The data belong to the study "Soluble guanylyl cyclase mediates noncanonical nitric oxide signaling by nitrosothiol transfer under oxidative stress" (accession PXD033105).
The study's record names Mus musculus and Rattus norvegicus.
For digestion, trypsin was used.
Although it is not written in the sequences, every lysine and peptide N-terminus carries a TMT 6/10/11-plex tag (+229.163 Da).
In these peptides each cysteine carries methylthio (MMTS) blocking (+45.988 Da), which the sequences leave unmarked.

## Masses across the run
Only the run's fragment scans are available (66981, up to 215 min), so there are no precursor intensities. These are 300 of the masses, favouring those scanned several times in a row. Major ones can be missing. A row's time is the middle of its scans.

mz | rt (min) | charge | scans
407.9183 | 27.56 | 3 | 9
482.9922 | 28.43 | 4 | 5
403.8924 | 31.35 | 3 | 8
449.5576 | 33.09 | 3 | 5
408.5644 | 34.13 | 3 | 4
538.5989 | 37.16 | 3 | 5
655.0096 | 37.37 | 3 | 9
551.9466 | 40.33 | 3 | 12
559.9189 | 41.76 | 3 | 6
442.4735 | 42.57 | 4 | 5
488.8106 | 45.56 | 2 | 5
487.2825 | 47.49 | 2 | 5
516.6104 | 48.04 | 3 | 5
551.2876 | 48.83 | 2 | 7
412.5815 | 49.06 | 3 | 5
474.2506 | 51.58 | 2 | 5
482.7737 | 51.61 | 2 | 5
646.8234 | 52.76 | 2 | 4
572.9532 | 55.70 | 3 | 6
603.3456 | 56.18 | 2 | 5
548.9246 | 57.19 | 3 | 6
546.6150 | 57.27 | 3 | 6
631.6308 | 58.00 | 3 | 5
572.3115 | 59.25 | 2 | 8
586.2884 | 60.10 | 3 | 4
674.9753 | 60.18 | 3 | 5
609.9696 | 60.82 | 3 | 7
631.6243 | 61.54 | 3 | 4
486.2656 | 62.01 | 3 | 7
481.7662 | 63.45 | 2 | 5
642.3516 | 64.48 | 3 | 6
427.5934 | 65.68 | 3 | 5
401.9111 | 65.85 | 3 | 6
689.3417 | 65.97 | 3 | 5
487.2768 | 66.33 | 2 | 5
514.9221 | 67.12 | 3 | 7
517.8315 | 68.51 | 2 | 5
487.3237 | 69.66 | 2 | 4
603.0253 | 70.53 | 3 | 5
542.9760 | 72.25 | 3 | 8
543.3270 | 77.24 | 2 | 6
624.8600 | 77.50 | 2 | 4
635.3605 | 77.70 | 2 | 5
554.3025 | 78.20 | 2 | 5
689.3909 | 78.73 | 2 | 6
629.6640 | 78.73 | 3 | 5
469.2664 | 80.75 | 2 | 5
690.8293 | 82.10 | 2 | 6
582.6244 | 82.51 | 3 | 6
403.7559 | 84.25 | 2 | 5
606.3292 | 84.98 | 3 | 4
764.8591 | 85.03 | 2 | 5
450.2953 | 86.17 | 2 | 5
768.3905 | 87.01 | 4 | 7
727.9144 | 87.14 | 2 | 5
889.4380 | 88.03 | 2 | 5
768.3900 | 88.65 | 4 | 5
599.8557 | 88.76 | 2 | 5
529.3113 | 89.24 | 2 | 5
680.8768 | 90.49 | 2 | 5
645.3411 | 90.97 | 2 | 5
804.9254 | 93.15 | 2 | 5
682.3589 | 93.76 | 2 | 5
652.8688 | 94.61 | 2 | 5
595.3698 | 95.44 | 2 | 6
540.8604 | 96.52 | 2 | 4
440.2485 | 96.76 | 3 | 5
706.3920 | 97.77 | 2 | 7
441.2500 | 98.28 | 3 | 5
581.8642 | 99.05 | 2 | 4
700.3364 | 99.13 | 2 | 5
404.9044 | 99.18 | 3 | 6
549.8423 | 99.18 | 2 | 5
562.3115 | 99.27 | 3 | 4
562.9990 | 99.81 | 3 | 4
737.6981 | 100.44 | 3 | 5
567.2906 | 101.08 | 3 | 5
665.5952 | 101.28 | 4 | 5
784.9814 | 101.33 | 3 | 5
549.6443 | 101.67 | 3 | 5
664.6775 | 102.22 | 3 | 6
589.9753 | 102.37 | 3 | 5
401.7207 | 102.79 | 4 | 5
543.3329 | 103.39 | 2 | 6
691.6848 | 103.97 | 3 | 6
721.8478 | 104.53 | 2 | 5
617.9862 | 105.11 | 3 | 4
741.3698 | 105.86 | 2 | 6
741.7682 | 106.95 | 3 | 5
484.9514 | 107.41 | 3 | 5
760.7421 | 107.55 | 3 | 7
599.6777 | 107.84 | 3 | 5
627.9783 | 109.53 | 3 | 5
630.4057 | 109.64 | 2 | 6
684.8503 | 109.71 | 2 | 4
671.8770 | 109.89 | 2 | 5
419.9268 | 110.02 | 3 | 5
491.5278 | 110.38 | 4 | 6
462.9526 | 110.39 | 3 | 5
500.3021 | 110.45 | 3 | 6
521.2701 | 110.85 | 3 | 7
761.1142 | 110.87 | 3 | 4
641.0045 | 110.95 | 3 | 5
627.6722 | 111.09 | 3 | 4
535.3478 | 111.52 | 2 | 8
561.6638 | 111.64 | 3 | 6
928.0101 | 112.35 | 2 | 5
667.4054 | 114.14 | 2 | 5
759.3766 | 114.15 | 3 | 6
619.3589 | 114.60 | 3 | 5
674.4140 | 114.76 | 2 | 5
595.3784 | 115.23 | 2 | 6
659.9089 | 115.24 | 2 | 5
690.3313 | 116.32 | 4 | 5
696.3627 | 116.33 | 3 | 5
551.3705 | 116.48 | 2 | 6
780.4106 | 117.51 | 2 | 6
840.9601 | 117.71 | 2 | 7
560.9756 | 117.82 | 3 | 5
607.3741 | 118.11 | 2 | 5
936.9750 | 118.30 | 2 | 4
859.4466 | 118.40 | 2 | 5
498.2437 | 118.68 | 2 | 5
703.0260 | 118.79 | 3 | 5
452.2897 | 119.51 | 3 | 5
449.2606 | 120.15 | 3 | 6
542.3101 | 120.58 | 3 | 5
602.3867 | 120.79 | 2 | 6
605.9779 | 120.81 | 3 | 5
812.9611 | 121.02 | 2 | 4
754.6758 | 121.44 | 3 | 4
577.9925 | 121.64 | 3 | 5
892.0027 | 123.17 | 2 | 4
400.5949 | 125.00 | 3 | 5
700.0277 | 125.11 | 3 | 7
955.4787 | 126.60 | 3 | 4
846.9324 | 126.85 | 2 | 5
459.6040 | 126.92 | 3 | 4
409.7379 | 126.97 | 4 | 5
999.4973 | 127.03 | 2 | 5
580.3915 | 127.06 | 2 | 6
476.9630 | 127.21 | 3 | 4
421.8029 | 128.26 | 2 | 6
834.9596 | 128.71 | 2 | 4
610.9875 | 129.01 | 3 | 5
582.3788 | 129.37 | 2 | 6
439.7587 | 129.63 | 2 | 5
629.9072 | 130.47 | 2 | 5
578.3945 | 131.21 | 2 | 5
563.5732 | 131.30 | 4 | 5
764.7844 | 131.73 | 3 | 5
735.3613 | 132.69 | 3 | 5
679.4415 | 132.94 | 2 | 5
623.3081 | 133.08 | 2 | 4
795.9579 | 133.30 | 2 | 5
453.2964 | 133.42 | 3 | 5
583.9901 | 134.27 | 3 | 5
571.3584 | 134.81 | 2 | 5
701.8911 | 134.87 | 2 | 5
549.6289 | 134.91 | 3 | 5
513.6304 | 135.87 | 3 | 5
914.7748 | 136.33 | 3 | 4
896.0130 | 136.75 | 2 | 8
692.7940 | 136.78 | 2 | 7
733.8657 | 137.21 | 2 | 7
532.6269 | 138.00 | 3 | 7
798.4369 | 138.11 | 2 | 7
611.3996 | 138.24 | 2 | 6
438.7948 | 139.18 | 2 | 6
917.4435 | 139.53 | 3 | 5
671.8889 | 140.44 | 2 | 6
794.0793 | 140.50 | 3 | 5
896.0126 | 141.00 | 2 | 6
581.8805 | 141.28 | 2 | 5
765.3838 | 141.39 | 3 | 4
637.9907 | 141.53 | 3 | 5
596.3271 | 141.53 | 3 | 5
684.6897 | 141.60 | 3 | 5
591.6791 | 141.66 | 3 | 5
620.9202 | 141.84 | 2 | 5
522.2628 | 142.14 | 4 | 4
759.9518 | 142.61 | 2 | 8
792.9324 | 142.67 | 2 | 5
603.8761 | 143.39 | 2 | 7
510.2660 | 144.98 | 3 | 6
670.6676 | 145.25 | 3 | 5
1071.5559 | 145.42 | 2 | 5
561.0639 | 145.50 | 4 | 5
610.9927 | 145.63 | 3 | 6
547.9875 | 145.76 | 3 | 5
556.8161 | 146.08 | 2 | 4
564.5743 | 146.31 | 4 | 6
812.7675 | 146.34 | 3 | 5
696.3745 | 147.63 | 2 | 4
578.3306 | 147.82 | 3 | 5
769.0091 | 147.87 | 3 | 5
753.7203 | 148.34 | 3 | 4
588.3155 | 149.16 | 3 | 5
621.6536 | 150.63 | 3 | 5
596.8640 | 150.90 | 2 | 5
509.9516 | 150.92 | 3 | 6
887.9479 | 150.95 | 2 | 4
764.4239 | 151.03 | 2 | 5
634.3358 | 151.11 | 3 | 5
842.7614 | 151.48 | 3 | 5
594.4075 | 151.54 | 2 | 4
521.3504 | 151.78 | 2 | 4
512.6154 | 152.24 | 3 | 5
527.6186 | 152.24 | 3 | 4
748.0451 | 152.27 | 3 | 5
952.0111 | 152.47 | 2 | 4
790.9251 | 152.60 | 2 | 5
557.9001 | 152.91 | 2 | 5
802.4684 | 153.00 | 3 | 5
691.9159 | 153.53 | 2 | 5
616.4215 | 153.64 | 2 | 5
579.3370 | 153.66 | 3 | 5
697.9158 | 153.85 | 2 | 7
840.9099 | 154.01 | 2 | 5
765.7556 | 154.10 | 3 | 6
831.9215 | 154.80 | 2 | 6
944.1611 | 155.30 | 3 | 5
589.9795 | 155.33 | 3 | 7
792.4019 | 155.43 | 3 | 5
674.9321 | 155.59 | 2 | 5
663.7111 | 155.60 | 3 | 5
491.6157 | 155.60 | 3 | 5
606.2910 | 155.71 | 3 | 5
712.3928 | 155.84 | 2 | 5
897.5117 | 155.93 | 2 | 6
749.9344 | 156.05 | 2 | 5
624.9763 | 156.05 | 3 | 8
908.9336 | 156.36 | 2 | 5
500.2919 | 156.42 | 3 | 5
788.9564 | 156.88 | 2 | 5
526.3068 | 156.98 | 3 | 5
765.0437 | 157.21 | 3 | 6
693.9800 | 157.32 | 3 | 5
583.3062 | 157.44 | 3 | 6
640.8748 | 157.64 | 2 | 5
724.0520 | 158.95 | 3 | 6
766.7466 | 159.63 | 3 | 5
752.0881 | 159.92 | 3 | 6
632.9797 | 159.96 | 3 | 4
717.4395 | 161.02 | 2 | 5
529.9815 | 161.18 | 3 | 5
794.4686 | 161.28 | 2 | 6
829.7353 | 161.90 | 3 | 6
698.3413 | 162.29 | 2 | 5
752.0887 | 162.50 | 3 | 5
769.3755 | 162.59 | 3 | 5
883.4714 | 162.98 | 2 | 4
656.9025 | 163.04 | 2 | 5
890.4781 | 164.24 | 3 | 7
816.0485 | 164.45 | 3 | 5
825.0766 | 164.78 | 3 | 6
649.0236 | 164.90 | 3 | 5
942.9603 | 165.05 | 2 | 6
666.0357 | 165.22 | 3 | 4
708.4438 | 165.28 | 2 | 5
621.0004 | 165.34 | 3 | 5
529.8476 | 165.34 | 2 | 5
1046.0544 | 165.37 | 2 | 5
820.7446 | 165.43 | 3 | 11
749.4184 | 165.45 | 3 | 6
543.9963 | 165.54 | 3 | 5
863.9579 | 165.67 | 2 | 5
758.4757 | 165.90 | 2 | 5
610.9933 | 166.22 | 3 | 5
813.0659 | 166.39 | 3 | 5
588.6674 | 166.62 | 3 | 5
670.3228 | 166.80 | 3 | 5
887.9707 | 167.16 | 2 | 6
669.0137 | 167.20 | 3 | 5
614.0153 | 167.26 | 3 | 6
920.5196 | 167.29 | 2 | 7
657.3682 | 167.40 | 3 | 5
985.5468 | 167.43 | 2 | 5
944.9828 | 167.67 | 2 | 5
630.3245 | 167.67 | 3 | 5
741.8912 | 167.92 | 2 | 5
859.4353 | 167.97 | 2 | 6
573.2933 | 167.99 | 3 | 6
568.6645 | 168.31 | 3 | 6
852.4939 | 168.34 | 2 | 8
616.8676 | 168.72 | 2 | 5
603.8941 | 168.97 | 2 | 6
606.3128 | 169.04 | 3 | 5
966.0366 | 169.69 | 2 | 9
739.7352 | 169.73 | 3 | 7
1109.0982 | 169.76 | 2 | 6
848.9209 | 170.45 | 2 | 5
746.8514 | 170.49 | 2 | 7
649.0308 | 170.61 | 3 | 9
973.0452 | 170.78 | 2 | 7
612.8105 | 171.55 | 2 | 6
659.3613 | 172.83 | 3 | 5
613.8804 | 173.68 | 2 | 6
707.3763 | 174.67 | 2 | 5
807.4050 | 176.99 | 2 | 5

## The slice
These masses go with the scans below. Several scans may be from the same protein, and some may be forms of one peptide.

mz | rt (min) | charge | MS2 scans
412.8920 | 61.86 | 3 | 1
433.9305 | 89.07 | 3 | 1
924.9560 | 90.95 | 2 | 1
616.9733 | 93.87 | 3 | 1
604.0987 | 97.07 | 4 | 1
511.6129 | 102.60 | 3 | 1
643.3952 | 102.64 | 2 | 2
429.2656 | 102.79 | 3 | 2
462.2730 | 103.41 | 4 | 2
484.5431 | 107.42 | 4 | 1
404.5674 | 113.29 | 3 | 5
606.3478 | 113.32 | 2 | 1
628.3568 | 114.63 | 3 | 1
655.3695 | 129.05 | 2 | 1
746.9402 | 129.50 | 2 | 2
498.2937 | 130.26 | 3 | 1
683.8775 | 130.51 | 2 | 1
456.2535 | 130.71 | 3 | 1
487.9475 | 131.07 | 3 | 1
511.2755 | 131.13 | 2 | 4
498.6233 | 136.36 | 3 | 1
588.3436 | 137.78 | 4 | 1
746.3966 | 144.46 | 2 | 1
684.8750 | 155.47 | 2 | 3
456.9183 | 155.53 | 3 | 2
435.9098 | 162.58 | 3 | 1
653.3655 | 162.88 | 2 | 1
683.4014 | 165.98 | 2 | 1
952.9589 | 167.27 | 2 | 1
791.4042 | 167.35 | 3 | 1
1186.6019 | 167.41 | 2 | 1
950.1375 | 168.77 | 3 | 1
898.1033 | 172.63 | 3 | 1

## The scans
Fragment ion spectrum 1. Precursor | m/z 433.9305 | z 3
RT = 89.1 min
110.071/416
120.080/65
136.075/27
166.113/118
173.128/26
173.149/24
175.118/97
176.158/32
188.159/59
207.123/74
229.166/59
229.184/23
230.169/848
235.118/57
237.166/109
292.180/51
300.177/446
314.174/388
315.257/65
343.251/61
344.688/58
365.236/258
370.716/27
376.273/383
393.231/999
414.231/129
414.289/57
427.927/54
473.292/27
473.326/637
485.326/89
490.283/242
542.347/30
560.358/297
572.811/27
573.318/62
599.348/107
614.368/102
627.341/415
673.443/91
Best match: YPHLSPK (0.99)
Fragment annotation: y1 = 376.27, y2 = 473.33, y2++ = 237.17, y3 = 560.36, y4 = 673.44, b1 = 393.23, b2 = 490.28, b3 = 627.34, b3++ = 314.17, b4++ = 370.72, b5++ = 414.23, y3-H2O = 542.35, a1 = 365.24, a3 = 599.35, precursor-H2O+++ = 427.93, internal-PH-CO = 207.12, internal-PH = 235.12, imm H = 110.07, imm Y = 136.08, whole tag = 230.17

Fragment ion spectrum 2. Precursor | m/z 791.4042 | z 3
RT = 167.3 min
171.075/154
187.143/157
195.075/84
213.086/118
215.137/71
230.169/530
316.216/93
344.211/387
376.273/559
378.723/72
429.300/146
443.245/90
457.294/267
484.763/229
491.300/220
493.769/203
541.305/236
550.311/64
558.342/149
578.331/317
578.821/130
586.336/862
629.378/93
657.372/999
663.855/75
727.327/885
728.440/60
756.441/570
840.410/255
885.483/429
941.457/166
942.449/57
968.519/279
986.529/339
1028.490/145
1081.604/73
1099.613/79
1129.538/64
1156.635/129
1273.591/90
Best match: NLEAVETLGSTSTICSDK (0.99)
Fragment annotation: y1 = 376.27, y2 = 491.30, y3 = 578.33, y4 = 727.33, y5 = 840.41, y6 = 941.46, y7 = 1028.49, y8 = 1129.54, y10 = 1273.59, b1 = 344.21, b2 = 457.29, b3 = 586.34, b4 = 657.37, b5 = 756.44, b6 = 885.48, b7 = 986.53, b8 = 1099.61, b9 = 1156.64, b7-H2O = 968.52, b8-H2O = 1081.60, a1 = 316.22, a2 = 429.30, a3 = 558.34, a4 = 629.38, internal-TL-CO = 187.14, internal-TL = 215.14, internal-VETL = 443.25, whole tag = 230.17

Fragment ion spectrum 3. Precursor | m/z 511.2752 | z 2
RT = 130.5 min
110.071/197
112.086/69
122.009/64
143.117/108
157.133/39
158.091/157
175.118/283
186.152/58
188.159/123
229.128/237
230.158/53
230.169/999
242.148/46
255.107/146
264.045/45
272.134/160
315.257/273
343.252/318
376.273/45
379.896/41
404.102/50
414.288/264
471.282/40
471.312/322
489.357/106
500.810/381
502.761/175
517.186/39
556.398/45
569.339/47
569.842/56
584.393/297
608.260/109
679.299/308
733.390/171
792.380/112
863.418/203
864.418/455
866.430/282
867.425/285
Best match: IAGLCNR (0.99)
Fragment annotation: y1 = 175.12, y5 = 608.26, y6 = 679.30, b1 = 343.25, b2 = 414.29, b3 = 471.31, b4 = 584.39, b5 = 733.39, y1-NH3 = 158.09, y2-NH3 = 272.13, a1 = 315.26, a4 = 556.40, precursor-NH3++ = 502.76, internal-AGL = 242.15, imm R-NH3 = 112.09, whole tag = 230.17

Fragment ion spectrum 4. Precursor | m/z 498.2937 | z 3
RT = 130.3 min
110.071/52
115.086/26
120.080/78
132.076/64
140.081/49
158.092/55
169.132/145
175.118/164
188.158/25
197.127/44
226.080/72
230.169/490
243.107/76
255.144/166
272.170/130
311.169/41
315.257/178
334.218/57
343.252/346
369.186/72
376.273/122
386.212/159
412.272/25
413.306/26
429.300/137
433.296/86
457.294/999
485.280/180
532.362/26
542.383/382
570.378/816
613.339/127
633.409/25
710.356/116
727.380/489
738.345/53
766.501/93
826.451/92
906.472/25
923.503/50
Best match: LNIPVNQVNPR (0.99)
Fragment annotation: y1 = 175.12, y2 = 272.17, y3 = 386.21, y4 = 485.28, y5 = 613.34, y6 = 727.38, y7 = 826.45, y8 = 923.50, b1 = 343.25, b2 = 457.29, b3 = 570.38, b5 = 766.50, y1-NH3 = 158.09, y2-NH3 = 255.14, y3-NH3 = 369.19, y6-NH3 = 710.36, y8-NH3 = 906.47, a1 = 315.26, a2 = 429.30, a3 = 542.38, internal-PV-CO = 169.13, internal-PV = 197.13, internal-NQ = 243.11, internal-PVN = 311.17, whole tag = 230.17

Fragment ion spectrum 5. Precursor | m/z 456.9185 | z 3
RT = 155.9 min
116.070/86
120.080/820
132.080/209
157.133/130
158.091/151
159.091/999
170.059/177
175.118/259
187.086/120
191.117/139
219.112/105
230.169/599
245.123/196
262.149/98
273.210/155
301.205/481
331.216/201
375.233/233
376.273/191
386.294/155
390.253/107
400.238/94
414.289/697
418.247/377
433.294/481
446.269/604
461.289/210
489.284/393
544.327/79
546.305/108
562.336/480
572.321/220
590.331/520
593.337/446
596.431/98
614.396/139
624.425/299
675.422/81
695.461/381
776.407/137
Best match: TSATWFALSR (0.99)
Fragment annotation: y1 = 175.12, y2 = 262.15, y3 = 375.23, y4 = 446.27, y5 = 593.34, b1 = 331.22, b2 = 418.25, b3 = 489.28, b4 = 590.33, b5 = 776.41, y1-NH3 = 158.09, y2-NH3 = 245.12, b2-H2O = 400.24, b4-H2O = 572.32, a2 = 390.25, a3 = 461.29, a4 = 562.34, internal-FA-CO = 191.12, internal-FA = 219.11, imm F = 120.08, imm W = 159.09, whole tag = 230.17

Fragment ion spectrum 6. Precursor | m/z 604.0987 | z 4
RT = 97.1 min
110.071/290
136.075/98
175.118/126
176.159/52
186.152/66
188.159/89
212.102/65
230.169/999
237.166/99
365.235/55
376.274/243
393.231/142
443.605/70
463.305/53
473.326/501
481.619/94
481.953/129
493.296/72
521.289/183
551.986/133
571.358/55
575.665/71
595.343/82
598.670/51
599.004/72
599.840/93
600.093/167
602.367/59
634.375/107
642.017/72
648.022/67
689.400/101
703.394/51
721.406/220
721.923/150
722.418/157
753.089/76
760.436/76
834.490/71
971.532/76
Best match: YQLSIHKNPNASEPK (0.99)
Fragment annotation: y1 = 376.27, y2 = 473.33, y2++ = 237.17, y3 = 602.37, y4 = 689.40, y5 = 760.44, b1 = 393.23, b2 = 521.29, b3 = 634.38, b4 = 721.41, b5 = 834.49, b7+++ = 443.61, b8++ = 721.92, b8+++ = 481.62, b10+++ = 551.99, b11+++ = 575.67, b4-H2O = 703.39, a1 = 365.24, a2 = 493.30, precursor-NH3++++ = 599.84, internal-NP = 212.10, imm H = 110.07, imm Y = 136.08, whole tag = 230.17, b8+++ isotope = 481.95, precursor-NH3++++ isotope = 600.09

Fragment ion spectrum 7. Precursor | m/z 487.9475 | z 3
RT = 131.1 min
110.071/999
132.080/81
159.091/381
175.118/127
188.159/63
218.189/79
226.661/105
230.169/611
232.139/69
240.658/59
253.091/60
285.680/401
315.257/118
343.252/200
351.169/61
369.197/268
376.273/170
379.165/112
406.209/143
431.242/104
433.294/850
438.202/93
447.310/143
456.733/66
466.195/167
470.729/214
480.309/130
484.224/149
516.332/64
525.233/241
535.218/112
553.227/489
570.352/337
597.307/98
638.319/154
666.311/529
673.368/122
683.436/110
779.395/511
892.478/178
Best match: CSSILLHGK (0.99)
Fragment annotation: y1 = 376.27, y2 = 433.29, y3 = 570.35, y3++ = 285.68, y4 = 683.44, b1 = 379.17, b2 = 466.20, b3 = 553.23, b4 = 666.31, b5 = 779.40, b6 = 892.48, b3-H2O = 535.22, a1 = 351.17, a2 = 438.20, a3 = 525.23, a4 = 638.32, imm H = 110.07, whole tag = 230.17

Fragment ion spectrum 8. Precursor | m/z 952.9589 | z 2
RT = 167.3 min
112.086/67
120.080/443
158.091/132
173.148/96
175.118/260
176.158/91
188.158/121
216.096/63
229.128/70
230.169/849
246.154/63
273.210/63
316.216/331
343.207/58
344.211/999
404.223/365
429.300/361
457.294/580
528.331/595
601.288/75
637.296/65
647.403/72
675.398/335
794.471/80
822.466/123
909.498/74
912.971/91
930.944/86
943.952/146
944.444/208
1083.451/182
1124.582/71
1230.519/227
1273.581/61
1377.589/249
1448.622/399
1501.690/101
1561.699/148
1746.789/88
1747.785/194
Best match: NIAFFSTNCVEGTAR (0.99)
Fragment annotation: y1 = 175.12, y2 = 246.15, y4 = 404.22, y10 = 1083.45, y11 = 1230.52, y12 = 1377.59, y13 = 1448.62, y14 = 1561.70, b1 = 344.21, b2 = 457.29, b3 = 528.33, b4 = 675.40, b5 = 822.47, b6 = 909.50, b8 = 1124.58, b9 = 1273.58, b11 = 1501.69, y1-NH3 = 158.09, y2-NH3 = 229.13, a1 = 316.22, a2 = 429.30, a4 = 647.40, a5 = 794.47, precursor-H2O++ = 943.95, precursor-NH3++ = 944.44, internal-TN = 216.10, imm R-NH3 = 112.09, imm F = 120.08, whole tag = 230.17

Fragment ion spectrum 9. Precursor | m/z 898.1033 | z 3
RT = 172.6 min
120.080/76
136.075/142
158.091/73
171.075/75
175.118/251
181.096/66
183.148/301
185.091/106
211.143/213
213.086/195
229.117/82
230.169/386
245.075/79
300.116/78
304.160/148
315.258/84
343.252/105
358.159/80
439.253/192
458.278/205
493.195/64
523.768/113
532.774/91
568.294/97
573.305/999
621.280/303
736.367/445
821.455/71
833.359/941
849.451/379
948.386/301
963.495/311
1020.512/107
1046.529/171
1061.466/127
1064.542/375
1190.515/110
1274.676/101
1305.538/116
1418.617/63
Best match: LDDYLNTPLLDEIDPDSTEER (0.99)
Fragment annotation: y1 = 175.12, y2 = 304.16, y5 = 621.28, y7 = 833.36, y8 = 948.39, y9 = 1061.47, y10 = 1190.52, y11 = 1305.54, y12 = 1418.62, b1 = 343.25, b2 = 458.28, b3 = 573.31, b4 = 736.37, b5 = 849.45, b6 = 963.50, b7 = 1064.54, b9 = 1274.68, y1-NH3 = 158.09, b7-H2O = 1046.53, a1 = 315.26, a5 = 821.46, internal-PL-CO = 183.15, internal-DP-CO = 185.09, internal-PL = 211.14, internal-DP = 213.09, internal-LD = 229.12, internal-DE = 245.08, internal-PDS = 300.12, internal-LDE = 358.16, internal-PLLD = 439.25, internal-PLLDE = 568.29, imm Y = 136.08, whole tag = 230.17

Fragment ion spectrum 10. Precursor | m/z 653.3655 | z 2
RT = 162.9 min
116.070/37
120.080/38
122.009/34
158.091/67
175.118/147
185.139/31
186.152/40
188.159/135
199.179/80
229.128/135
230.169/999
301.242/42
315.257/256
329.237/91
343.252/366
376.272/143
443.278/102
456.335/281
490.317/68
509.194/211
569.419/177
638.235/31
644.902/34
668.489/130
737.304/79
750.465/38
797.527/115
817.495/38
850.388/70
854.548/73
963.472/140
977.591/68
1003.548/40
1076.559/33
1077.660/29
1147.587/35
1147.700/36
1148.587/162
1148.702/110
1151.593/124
Best match: LIIVEGCQR (0.90)
Fragment annotation: y1 = 175.12, y4 = 509.19, y5 = 638.24, y6 = 737.30, y7 = 850.39, y8 = 963.47, b1 = 343.25, b2 = 456.34, b3 = 569.42, b4 = 668.49, b5 = 797.53, b6 = 854.55, b7 = 1003.55, y1-NH3 = 158.09, a1 = 315.26, whole tag = 230.17

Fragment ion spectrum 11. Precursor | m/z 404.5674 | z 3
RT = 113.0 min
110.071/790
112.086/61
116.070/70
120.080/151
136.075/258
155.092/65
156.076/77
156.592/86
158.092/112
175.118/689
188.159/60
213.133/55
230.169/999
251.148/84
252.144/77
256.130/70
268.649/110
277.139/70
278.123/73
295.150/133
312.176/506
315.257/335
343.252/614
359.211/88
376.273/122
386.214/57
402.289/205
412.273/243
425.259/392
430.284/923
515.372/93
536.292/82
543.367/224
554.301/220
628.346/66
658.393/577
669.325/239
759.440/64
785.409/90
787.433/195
Best match: LSLDELHR (0.99)
Fragment annotation: y1 = 175.12, y2 = 312.18, y2++ = 156.59, y3 = 425.26, y3++ = 213.13, y4 = 554.30, y5 = 669.33, b1 = 343.25, b2 = 430.28, b3 = 543.37, b4 = 658.39, b5 = 787.43, y1-NH3 = 158.09, y2-NH3 = 295.15, y4-H2O = 536.29, y4-H2O++ = 268.65, b2-H2O = 412.27, a1 = 315.26, a2 = 402.29, a3 = 515.37, a5 = 759.44, internal-LH = 251.15, imm H = 110.07, imm R-NH3 = 112.09, whole tag = 230.17

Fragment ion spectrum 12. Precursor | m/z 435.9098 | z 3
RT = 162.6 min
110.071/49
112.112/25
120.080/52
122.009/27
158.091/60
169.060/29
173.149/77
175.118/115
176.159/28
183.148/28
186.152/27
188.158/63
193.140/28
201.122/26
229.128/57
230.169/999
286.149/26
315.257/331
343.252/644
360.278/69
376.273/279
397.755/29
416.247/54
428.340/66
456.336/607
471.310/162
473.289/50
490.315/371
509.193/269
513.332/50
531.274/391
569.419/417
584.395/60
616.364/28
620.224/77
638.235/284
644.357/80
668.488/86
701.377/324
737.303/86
Same neutral mass as scan 10, at another charge and at about the same time. Recurring here: that scan's b1, b2, b3, b4, y1, y4, y5 and y6.
Best match: LIIVEGCQR (0.99)
Fragment annotation: y1 = 175.12, y4 = 509.19, y5 = 638.24, y6 = 737.30, b1 = 343.25, b2 = 456.34, b3 = 569.42, b4 = 668.49, y1-NH3 = 158.09, y2-NH3 = 286.15, y5-H2O = 620.22, a1 = 315.26, a2 = 428.34, whole tag = 230.17

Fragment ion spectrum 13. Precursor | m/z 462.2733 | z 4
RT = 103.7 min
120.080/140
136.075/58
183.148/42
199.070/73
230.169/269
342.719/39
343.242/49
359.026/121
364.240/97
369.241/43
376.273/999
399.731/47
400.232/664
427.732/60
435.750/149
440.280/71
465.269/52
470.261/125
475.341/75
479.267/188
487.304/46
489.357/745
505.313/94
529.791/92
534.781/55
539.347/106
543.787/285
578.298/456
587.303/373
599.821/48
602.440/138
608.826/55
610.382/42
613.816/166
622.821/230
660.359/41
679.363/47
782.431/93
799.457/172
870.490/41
Best match: RAVAGDASESALLK (0.99)
Fragment annotation: y1 = 376.27, y2 = 489.36, y3 = 602.44, b5++ = 342.72, b6 = 799.46, b6++ = 400.23, b7 = 870.49, b7++ = 435.75, b8++ = 479.27, b9++ = 543.79, b10++ = 587.30, b11++ = 622.82, b12++ = 679.36, b2-NH3 = 440.28, b3-NH3 = 539.35, b4-NH3 = 610.38, b6-NH3 = 782.43, b8-H2O++ = 470.26, b9-H2O++ = 534.78, b10-H2O++ = 578.30, b11-H2O++ = 613.82, whole tag = 230.17

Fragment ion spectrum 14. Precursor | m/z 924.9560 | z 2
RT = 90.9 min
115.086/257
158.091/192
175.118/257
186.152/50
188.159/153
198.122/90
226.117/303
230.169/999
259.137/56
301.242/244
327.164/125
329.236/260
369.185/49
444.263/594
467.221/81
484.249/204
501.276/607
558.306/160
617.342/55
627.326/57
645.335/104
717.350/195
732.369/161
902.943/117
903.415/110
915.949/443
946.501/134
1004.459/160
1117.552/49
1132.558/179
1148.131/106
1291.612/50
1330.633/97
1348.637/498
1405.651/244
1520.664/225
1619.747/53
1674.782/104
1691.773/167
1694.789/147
Best match: VDNSSLTGESEPQTR (0.99)
Fragment annotation: y1 = 175.12, y4 = 501.28, y6 = 717.35, y8 = 903.42, y9 = 1004.46, y10 = 1117.55, y12 = 1291.61, y13 = 1405.65, y14 = 1520.66, b1 = 329.24, b2 = 444.26, b3 = 558.31, b4 = 645.34, b5 = 732.37, b7 = 946.50, b9 = 1132.56, b11 = 1348.64, b14 = 1674.78, y1-NH3 = 158.09, y2-NH3 = 259.14, y4-NH3 = 484.25, b4-H2O = 627.33, b11-H2O = 1330.63, a1 = 301.24, a4 = 617.34, precursor-H2O++ = 915.95, internal-PQ-CO = 198.12, internal-PQ = 226.12, internal-PQT = 327.16, whole tag = 230.17

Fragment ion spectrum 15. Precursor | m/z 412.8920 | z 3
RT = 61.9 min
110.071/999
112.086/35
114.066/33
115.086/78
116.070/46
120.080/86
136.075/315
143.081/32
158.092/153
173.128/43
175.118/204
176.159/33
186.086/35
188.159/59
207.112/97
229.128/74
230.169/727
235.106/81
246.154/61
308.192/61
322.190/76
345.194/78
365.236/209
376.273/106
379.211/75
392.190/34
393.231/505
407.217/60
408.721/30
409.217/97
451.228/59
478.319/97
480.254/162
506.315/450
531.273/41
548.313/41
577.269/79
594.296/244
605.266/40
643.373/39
Best match: YLHNAYAR (0.99)
Fragment annotation: y1 = 175.12, y2 = 246.15, y3 = 409.22, y4 = 480.25, y5 = 594.30, b1 = 393.23, b2 = 506.32, b3 = 643.37, b3++ = 322.19, b4++ = 379.21, y1-NH3 = 158.09, y2-NH3 = 229.13, y3-NH3 = 392.19, y5-NH3 = 577.27, a1 = 365.24, a2 = 478.32, precursor-NH3+++ = 407.22, internal-NA = 186.09, internal-AY-CO = 207.11, internal-AY = 235.11, imm H = 110.07, imm R-NH3 = 112.09, imm Y = 136.08, whole tag = 230.17

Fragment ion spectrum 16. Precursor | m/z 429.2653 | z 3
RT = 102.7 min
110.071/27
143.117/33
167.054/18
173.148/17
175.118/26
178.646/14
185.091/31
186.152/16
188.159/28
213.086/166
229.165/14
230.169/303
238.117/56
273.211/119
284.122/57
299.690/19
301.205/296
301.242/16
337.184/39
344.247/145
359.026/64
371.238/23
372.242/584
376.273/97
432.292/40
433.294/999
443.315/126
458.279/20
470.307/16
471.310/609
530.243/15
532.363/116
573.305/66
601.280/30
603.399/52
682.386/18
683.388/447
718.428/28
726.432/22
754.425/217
Best match: AAVPDAVGK (0.99)
Fragment annotation: y1 = 376.27, y2 = 433.29, y3 = 532.36, y4 = 603.40, y5 = 718.43, b1 = 301.21, b2 = 372.24, b3 = 471.31, b5 = 683.39, b6 = 754.43, a1 = 273.21, a2 = 344.25, a3 = 443.32, a6 = 726.43, internal-PD-CO = 185.09, internal-PD = 213.09, internal-PDA = 284.12, whole tag = 230.17

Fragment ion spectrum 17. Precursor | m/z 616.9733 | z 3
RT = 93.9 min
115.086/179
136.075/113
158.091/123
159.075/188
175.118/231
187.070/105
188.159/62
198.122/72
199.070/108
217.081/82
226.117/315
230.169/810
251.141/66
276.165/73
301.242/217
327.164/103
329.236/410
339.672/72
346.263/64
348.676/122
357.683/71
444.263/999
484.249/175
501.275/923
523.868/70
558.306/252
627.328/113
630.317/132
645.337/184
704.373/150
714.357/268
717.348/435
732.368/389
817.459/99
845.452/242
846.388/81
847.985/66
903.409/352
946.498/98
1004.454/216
The same neutral mass as scan 14, in a different charge state, but 3 min later. Recurring here: that scan's b4, b5, b7, y1, y4, y6, y8 and y9.
Best match: VDNSSLTGESEPQTR (0.99)
Fragment annotation: y1 = 175.12, y2 = 276.17, y4 = 501.28, y4++ = 251.14, y5 = 630.32, y6 = 717.35, y7 = 846.39, y8 = 903.41, y9 = 1004.45, b1 = 329.24, b2 = 444.26, b3 = 558.31, b4 = 645.34, b5 = 732.37, b6 = 845.45, b7 = 946.50, y1-NH3 = 158.09, y4-NH3 = 484.25, b4-H2O = 627.33, b5-H2O = 714.36, a1 = 301.24, a5 = 704.37, a6 = 817.46, internal-TG = 159.08, internal-GE = 187.07, internal-PQ-CO = 198.12, internal-ES-H2O = 199.07, internal-ES = 217.08, internal-PQ = 226.12, internal-PQT = 327.16, whole tag = 230.17

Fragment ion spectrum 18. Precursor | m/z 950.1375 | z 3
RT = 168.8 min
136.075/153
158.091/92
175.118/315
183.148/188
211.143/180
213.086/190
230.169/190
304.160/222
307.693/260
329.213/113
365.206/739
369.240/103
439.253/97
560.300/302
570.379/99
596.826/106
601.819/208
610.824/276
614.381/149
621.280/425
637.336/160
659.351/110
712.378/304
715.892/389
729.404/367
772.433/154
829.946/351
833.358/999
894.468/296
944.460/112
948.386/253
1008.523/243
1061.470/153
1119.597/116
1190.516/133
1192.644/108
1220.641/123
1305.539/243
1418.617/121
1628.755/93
Compared with scan 9, this peptide measures about 156.10 Da heavier. The peaks in common include that scan's y2, y5, y7, y8, y9, y10, y11 and y12. Shifted by that mass: that scan's b2 to 614.38 (b3 here), b3 to 729.40 (b4 here), b6 to 1119.60 (b7 here), b7 to 1220.64 (b8 here).
Best match: RLDDYLNTPLLDEIDPDSTEER (0.99)
Fragment annotation: y1 = 175.12, y2 = 304.16, y5 = 621.28, y7 = 833.36, y8 = 948.39, y9 = 1061.47, y10 = 1190.52, y11 = 1305.54, y12 = 1418.62, y14 = 1628.76, b3 = 614.38, b3++ = 307.69, b4 = 729.40, b4++ = 365.21, b7 = 1119.60, b7++ = 560.30, b8 = 1220.64, b8++ = 610.82, b9++ = 659.35, b10++ = 715.89, b11++ = 772.43, b12++ = 829.95, b13++ = 894.47, b15++ = 1008.52, y1-NH3 = 158.09, b4-NH3 = 712.38, b8-H2O++ = 601.82, a8 = 1192.64, precursor-NH3+++ = 944.46, internal-PL-CO = 183.15, internal-PL = 211.14, internal-DP = 213.09, internal-PLLD = 439.25, imm Y = 136.08, whole tag = 230.17

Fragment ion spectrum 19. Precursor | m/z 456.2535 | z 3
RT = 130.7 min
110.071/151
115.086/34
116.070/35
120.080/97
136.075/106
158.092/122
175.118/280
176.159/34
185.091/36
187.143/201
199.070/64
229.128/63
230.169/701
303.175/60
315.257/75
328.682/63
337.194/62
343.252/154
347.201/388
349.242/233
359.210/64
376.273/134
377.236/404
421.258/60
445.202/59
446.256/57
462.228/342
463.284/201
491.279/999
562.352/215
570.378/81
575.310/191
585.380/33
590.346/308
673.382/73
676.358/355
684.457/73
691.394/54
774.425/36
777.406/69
Best match: FNVTTIDTAR (0.99)
Fragment annotation: y1 = 175.12, y3 = 347.20, y4 = 462.23, y5 = 575.31, y6 = 676.36, y7 = 777.41, b1 = 377.24, b2 = 491.28, b3 = 590.35, b4 = 691.39, y1-NH3 = 158.09, y2-NH3 = 229.13, y4-NH3 = 445.20, b4-H2O = 673.38, b5-H2O = 774.43, a1 = 349.24, a2 = 463.28, a3 = 562.35, imm F = 120.08, whole tag = 230.17

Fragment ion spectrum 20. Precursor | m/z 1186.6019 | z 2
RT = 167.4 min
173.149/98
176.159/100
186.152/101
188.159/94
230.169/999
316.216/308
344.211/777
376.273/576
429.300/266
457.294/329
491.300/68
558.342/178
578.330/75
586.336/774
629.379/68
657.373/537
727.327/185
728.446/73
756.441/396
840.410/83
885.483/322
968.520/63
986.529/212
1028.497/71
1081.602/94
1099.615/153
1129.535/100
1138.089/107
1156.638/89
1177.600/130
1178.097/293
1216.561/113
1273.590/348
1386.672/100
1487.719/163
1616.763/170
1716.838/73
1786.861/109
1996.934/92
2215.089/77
Same neutral mass as scan 2, in a different charge state and at about the same time. The peaks in common include that scan's y1, y2, y3, y4, y5, y7, y8 and y10.
Best match: NLEAVETLGSTSTICSDK (0.99)
Fragment annotation: y1 = 376.27, y2 = 491.30, y3 = 578.33, y4 = 727.33, y5 = 840.41, y7 = 1028.50, y8 = 1129.54, y9 = 1216.56, y10 = 1273.59, y11 = 1386.67, y12 = 1487.72, y13 = 1616.76, y15 = 1786.86, b1 = 344.21, b2 = 457.29, b3 = 586.34, b4 = 657.37, b5 = 756.44, b6 = 885.48, b7 = 986.53, b8 = 1099.62, b9 = 1156.64, b17 = 1996.93, b7-H2O = 968.52, b8-H2O = 1081.60, a1 = 316.22, a2 = 429.30, a3 = 558.34, a4 = 629.38, a5 = 728.45, precursor-H2O++ = 1177.60, precursor-NH3++ = 1178.10, whole tag = 230.17

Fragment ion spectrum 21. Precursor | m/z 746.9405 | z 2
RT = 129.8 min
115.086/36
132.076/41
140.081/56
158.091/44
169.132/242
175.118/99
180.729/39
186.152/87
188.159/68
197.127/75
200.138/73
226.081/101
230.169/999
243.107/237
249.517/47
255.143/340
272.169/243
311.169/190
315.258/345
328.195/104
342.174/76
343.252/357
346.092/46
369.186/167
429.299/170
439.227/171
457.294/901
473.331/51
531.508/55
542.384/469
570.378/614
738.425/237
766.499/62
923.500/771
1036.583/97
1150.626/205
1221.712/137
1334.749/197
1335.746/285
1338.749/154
The same neutral mass as scan 4, at another charge and at about the same time. The peaks in common include that scan's b1, b2, b3, b5, y1, y2 and y8.
Best match: LNIPVNQVNPR (0.99)
Fragment annotation: y1 = 175.12, y2 = 272.17, y8 = 923.50, y9 = 1036.58, y10 = 1150.63, b1 = 343.25, b2 = 457.29, b3 = 570.38, b5 = 766.50, b9 = 1221.71, y1-NH3 = 158.09, y2-NH3 = 255.14, y3-NH3 = 369.19, a1 = 315.26, a2 = 429.30, a3 = 542.38, precursor-NH3++ = 738.43, internal-PV-CO = 169.13, internal-PV = 197.13, internal-NQ = 243.11, internal-PVN = 311.17, internal-VNQ = 342.17, internal-PVNQ = 439.23, whole tag = 230.17

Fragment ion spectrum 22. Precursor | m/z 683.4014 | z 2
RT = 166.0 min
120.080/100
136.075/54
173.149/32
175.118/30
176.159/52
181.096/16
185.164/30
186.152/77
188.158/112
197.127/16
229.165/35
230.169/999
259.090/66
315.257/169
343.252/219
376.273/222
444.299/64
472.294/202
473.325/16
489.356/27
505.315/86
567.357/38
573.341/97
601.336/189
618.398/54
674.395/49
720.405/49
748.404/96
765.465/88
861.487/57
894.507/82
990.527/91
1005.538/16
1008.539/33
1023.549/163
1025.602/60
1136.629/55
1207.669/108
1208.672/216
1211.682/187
Best match: IEEFLEK (0.99)
Fragment annotation: y1 = 376.27, y2 = 505.32, y3 = 618.40, y4 = 765.47, y5 = 894.51, y6 = 1023.55, b1 = 343.25, b2 = 472.29, b3 = 601.34, b4 = 748.40, b5 = 861.49, b6 = 990.53, y6-H2O = 1005.54, a1 = 315.26, a2 = 444.30, a3 = 573.34, a4 = 720.41, precursor-H2O++ = 674.40, internal-EE = 259.09, imm F = 120.08, whole tag = 230.17

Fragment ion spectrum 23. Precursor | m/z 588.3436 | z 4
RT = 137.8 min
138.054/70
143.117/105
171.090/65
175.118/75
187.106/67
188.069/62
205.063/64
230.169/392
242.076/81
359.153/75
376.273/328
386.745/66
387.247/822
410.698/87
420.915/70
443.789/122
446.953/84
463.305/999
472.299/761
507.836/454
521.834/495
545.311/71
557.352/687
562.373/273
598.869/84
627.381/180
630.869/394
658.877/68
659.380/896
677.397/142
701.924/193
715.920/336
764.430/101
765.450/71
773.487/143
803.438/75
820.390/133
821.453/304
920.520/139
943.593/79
Best match: KADIGVAM(ox)GIVGSDVSK (0.99)
Fragment annotation: y1 = 376.27, y2 = 463.31, y3 = 562.37, y4 = 677.40, y5 = 764.43, y6 = 821.45, y7 = 920.52, b3 = 773.49, b3++ = 387.25, b4++ = 443.79, b5 = 943.59, b5++ = 472.30, b6++ = 521.83, b7++ = 557.35, b8++ = 630.87, b9++ = 659.38, b10++ = 715.92, b11++ = 765.45, y6-H2O = 803.44, internal-VS = 187.11, internal-M(ox)G = 205.06, internal-VGSD = 359.15, whole tag = 230.17

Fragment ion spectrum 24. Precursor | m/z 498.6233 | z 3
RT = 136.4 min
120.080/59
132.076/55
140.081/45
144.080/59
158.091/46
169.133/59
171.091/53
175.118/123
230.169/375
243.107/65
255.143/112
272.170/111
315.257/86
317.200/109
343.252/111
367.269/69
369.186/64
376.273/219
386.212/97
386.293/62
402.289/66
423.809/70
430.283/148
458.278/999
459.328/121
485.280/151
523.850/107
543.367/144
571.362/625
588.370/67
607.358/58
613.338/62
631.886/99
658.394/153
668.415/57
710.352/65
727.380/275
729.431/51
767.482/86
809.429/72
Compared with scan 21, this peptide measures about 0.98 Da heavier. Recurring here: scan 21's b1, y1 and y2. Moved by the same mass: scan 21's b2 to 458.28, b3 to 571.36, b5 to 767.48.
Best match: LN(deam)IPVNQVNPR (0.99)
Fragment annotation: y1 = 175.12, y2 = 272.17, y3 = 386.21, y4 = 485.28, y5 = 613.34, y6 = 727.38, b1 = 343.25, b2 = 458.28, b3 = 571.36, b4 = 668.42, b5 = 767.48, y1-NH3 = 158.09, y2-NH3 = 255.14, y3-NH3 = 369.19, y6-NH3 = 710.35, y7-NH3 = 809.43, a1 = 315.26, a2 = 430.28, a3 = 543.37, internal-NQ = 243.11, whole tag = 230.17

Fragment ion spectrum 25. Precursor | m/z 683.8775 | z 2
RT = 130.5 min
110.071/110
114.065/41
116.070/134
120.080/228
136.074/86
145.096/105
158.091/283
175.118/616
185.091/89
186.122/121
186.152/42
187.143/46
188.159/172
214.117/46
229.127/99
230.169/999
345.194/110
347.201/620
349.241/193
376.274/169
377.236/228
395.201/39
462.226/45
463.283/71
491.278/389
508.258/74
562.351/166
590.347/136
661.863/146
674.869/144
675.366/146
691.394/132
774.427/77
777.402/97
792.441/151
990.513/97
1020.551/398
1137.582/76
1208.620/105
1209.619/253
The same neutral mass as scan 19, in a different charge state and at about the same time. The peaks in common include scan 19's b1, b2, b3, b4, y1, y3, y4 and y7.
Best match: FNVTTIDTAR (0.99)
Fragment annotation: y1 = 175.12, y3 = 347.20, y4 = 462.23, y7 = 777.40, y9 = 990.51, b1 = 377.24, b2 = 491.28, b3 = 590.35, b4 = 691.39, b5 = 792.44, b7 = 1020.55, y1-NH3 = 158.09, y2-NH3 = 229.13, b5-H2O = 774.43, a1 = 349.24, a2 = 463.28, a3 = 562.35, precursor-H2O++ = 674.87, precursor-NH3++ = 675.37, internal-NV-CO = 186.12, internal-NV = 214.12, imm F = 120.08, whole tag = 230.17

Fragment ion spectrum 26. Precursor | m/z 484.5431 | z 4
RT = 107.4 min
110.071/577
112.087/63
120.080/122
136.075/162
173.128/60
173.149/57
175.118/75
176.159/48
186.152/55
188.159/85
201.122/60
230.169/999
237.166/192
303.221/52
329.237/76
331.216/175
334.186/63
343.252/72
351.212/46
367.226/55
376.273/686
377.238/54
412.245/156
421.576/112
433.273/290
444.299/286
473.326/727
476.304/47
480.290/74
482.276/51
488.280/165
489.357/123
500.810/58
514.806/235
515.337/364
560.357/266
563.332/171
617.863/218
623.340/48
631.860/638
Against scan 1, the neutral mass is about 635.37 Da heavier. Recurring here: scan 1's y1, y2, y2++ and y3. Shifted by that mass, divided by the ion's charge: scan 1's b3++ to 631.86 (b9++ here).
Best match: TLAPPRYPHLSPK (0.99)
Fragment annotation: y1 = 376.27, y2 = 473.33, y2++ = 237.17, y3 = 560.36, b1 = 331.22, b2 = 444.30, b3 = 515.34, b6++ = 433.27, b7++ = 514.81, b8++ = 563.33, b9++ = 631.86, b9+++ = 421.58, b11+++ = 488.28, a1 = 303.22, precursor-NH3++++ = 480.29, internal-LS-CO = 173.13, internal-LS = 201.12, internal-PPR = 351.21, imm H = 110.07, imm R-NH3 = 112.09, imm Y = 136.08, whole tag = 230.17

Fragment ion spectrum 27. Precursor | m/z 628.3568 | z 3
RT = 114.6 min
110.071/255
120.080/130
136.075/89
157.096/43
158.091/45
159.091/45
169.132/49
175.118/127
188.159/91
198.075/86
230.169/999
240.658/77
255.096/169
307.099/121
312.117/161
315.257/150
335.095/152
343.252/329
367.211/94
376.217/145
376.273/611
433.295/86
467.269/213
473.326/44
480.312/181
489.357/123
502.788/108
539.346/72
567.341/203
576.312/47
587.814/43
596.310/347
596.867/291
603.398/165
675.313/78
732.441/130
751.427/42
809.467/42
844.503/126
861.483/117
Best match: LHSPSLSAEENLK (0.99)
Fragment annotation: y1 = 376.27, y2 = 489.36, y3 = 603.40, y4 = 732.44, y5 = 861.48, b1 = 343.25, b2 = 480.31, b2++ = 240.66, b3 = 567.34, b5 = 751.43, b5++ = 376.22, b9++ = 576.31, b5-H2O++ = 367.21, b7-H2O++ = 467.27, b8-H2O++ = 502.79, a1 = 315.26, a3 = 539.35, imm H = 110.07, whole tag = 230.17

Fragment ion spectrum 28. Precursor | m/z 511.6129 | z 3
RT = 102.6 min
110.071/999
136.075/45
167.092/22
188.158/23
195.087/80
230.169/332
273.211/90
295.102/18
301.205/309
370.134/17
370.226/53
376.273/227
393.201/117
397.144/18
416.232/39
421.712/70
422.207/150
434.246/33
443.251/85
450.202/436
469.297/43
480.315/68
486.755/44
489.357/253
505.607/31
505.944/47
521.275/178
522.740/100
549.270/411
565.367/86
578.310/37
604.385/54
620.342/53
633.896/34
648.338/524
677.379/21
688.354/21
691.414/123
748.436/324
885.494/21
Best match: ACVVHGSDLK (0.99)
Fragment annotation: y1 = 376.27, y2 = 489.36, y3 = 604.39, y4 = 691.41, y5 = 748.44, y6 = 885.49, y6++ = 443.25, b1 = 301.21, b2 = 450.20, b3 = 549.27, b4 = 648.34, b5++ = 393.20, b6++ = 421.71, b8++ = 522.74, y6-H2O++ = 434.25, a1 = 273.21, a2 = 422.21, a3 = 521.28, a4 = 620.34, precursor-H2O+++ = 505.61, internal-HG-CO = 167.09, internal-HG = 195.09, internal-HGSD = 397.14, imm H = 110.07, whole tag = 230.17, precursor-H2O+++ isotope = 505.94

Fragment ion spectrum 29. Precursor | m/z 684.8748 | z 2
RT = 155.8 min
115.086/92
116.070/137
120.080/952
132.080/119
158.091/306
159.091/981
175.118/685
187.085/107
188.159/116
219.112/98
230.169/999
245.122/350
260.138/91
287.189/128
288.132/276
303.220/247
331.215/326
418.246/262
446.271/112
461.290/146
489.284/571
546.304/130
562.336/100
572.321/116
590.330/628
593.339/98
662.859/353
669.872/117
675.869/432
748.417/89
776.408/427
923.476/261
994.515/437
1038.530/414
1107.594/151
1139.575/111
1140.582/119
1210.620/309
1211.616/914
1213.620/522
The same neutral mass as scan 5, at another charge and at about the same time. Shared peaks include that scan's b1, b2, b3, b4, b5, y1, y4 and y5.
Best match: TSATWFALSR (0.99)
Fragment annotation: y1 = 175.12, y4 = 446.27, y5 = 593.34, y9 = 1038.53, b1 = 331.22, b2 = 418.25, b3 = 489.28, b4 = 590.33, b5 = 776.41, b6 = 923.48, b7 = 994.52, b8 = 1107.59, y1-NH3 = 158.09, y2-NH3 = 245.12, b4-H2O = 572.32, a1 = 303.22, a3 = 461.29, a4 = 562.34, a5 = 748.42, precursor-H2O++ = 675.87, internal-FA = 219.11, internal-TW-CO = 260.14, internal-TW = 288.13, imm F = 120.08, imm W = 159.09, whole tag = 230.17

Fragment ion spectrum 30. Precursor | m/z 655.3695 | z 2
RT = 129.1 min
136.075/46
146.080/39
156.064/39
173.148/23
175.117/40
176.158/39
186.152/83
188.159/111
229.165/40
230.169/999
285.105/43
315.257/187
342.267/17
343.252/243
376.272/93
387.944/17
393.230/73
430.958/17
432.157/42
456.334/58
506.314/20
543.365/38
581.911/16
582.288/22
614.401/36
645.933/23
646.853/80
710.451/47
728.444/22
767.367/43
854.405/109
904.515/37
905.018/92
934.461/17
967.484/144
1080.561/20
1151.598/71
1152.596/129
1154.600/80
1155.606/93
Best match: IISANGCK (0.99)
Fragment annotation: y1 = 376.27, y3 = 582.29, y5 = 767.37, y6 = 854.41, y7 = 967.48, b1 = 343.25, b2 = 456.33, b3 = 543.37, b4 = 614.40, b5 = 728.44, b7 = 934.46, a1 = 315.26, precursor-NH3++ = 646.85, whole tag = 230.17

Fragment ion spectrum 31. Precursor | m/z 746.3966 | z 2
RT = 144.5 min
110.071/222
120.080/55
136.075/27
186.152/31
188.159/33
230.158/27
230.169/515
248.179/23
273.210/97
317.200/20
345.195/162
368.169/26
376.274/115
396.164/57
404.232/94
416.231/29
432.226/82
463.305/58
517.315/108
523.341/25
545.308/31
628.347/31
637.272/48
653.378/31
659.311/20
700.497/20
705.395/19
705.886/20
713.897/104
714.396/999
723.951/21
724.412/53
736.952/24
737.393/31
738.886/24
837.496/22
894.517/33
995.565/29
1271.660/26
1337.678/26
Best match: DSIM(ox)NYFK (0.98)
Fragment annotation: y1 = 376.27, y2 = 523.34, b1 = 345.20, b2 = 432.23, b3 = 545.31, b4-CH4SO = 628.35, a1 = 317.20, a2 = 404.23, a3 = 517.32, precursor-CH4SO++ = 714.40, precursor-H2O++ = 737.39, imm F = 120.08, imm Y = 136.08, whole tag = 230.17

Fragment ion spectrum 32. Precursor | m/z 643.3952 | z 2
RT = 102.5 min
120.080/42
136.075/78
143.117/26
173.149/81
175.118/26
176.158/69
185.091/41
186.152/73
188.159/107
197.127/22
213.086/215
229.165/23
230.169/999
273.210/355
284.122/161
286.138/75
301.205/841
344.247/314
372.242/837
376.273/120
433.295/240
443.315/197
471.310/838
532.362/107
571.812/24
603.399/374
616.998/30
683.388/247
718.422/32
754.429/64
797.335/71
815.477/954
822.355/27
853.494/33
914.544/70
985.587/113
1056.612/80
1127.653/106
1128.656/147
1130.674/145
The same neutral mass as scan 16, in a different charge state and at about the same time. Recurring here: scan 16's b3, b5, b6, y1, y2, y3, y4 and y5.
Best match: AAVPDAVGK (0.99)
Fragment annotation: y1 = 376.27, y2 = 433.30, y3 = 532.36, y4 = 603.40, y5 = 718.42, y6 = 815.48, y7 = 914.54, y8 = 985.59, b1 = 301.21, b2 = 372.24, b3 = 471.31, b5 = 683.39, b6 = 754.43, b7 = 853.49, a1 = 273.21, a2 = 344.25, a3 = 443.32, internal-PD-CO = 185.09, internal-VP = 197.13, internal-PD = 213.09, internal-PDA = 284.12, internal-DAV = 286.14, whole tag = 230.17

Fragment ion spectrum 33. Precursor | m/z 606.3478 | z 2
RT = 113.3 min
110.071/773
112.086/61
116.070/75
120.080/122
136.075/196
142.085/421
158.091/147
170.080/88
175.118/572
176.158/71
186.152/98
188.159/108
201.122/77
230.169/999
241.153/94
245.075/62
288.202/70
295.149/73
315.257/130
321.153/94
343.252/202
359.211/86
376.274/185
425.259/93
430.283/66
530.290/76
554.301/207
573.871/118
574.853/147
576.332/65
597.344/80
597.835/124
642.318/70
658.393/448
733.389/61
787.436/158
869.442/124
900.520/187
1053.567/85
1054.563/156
Same neutral mass as scan 11, at another charge and at about the same time. Recurring here: that scan's b1, b2, b4, b5, y1, y3 and y4.
Best match: LSLDELHR (0.99)
Fragment annotation: y1 = 175.12, y3 = 425.26, y4 = 554.30, y7 = 869.44, b1 = 343.25, b2 = 430.28, b4 = 658.39, b5 = 787.44, b6 = 900.52, y1-NH3 = 158.09, y2-NH3 = 295.15, a1 = 315.26, precursor-H2O++ = 597.34, precursor-NH3++ = 597.84, internal-SL = 201.12, internal-DE = 245.08, imm H = 110.07, imm R-NH3 = 112.09, whole tag = 230.17

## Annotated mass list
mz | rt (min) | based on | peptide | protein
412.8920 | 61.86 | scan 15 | YLHNAYAR | Clic2
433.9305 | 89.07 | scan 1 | YPHLSPK | Clic2
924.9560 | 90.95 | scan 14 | VDNSSLTGESEPQTR | Atp1a1 (or a close relative)
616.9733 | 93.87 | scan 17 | VDNSSLTGESEPQTR | Atp1a1 (or a close relative)
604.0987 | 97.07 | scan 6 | YQLSIHKNPNASEPK | Atp1a1
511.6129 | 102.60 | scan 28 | ACVVHGSDLK | Atp1a1 (or a close relative)
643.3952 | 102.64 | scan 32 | AAVPDAVGK | Atp1a1 (or a close relative)
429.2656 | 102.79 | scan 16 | AAVPDAVGK | Atp1a1 (or a close relative)
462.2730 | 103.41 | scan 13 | RAVAGDASESALLK | Atp1a1
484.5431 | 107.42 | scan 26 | TLAPPRYPHLSPK | Clic2
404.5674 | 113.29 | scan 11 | LSLDELHR | Atp1a1
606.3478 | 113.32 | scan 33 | LSLDELHR | Atp1a1
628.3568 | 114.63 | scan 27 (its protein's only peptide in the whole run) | LHSPSLSAEENLK | Pts (rests on one peptide)
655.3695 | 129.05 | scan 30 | IISANGCK | Atp1a1
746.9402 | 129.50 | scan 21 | LNIPVNQVNPR | Atp1a1
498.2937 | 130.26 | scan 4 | LNIPVNQVNPR | Atp1a1
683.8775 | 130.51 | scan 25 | FNVTTIDTAR | Clic2
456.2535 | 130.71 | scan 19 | FNVTTIDTAR | Clic2
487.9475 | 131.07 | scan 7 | CSSILLHGK | Atp1a1
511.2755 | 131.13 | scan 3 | IAGLCNR | Atp1a1 (or a close relative)
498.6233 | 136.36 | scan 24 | LN(deam)IPVNQVNPR | Atp1a1
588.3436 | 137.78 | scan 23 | KADIGVAM(ox)GIVGSDVSK | Atp1a1
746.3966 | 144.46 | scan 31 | DSIM(ox)NYFK | Crot
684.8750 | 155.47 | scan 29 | TSATWFALSR | Atp1a1
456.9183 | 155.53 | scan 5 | TSATWFALSR | Atp1a1
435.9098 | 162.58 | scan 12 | LIIVEGCQR | Atp1a1 (or a close relative)
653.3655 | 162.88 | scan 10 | LIIVEGCQR | Atp1a1 (or a close relative)
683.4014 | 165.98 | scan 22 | IEEFLEK | Clic2
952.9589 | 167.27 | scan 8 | NIAFFSTNCVEGTAR | Atp1a1
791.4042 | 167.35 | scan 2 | NLEAVETLGSTSTICSDK | Atp1a1 (or a close relative)
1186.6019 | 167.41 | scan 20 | NLEAVETLGSTSTICSDK | Atp1a1 (or a close relative)
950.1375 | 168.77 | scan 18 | RLDDYLNTPLLDEIDPDSTEER | Clic2
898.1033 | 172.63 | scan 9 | LDDYLNTPLLDEIDPDSTEER | Clic2

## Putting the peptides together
- Scans 1, 9, 15, 18, 19, 22, 25 and 26: 7 peptides of Chloride intracellular channel protein 2 (Clic2, Q5M883, Rattus norvegicus). These scans cover residues 47-56, 86-105, 145-166 and 215-222 of its 245 residues.
- Scans 2, 3, 4, 5, 6, 7, 8, 10, 11, 12, 13, 14, 16, 17, 20, 21, 23, 24, 28, 29, 30, 32 and 33: 15 peptides of Sodium/potassium-transporting ATPase subunit alpha-1 (Atp1a1, P06685, Rattus norvegicus). These scans cover residues 46-53, 205-227, 241-255, 360-377, 414-430, 445-458, 488-502, 518-526, 597-605, 648-658, 662-671, 699-707 and 727-743 of its 1023 residues. 6 of the peptides could also come from a close relative.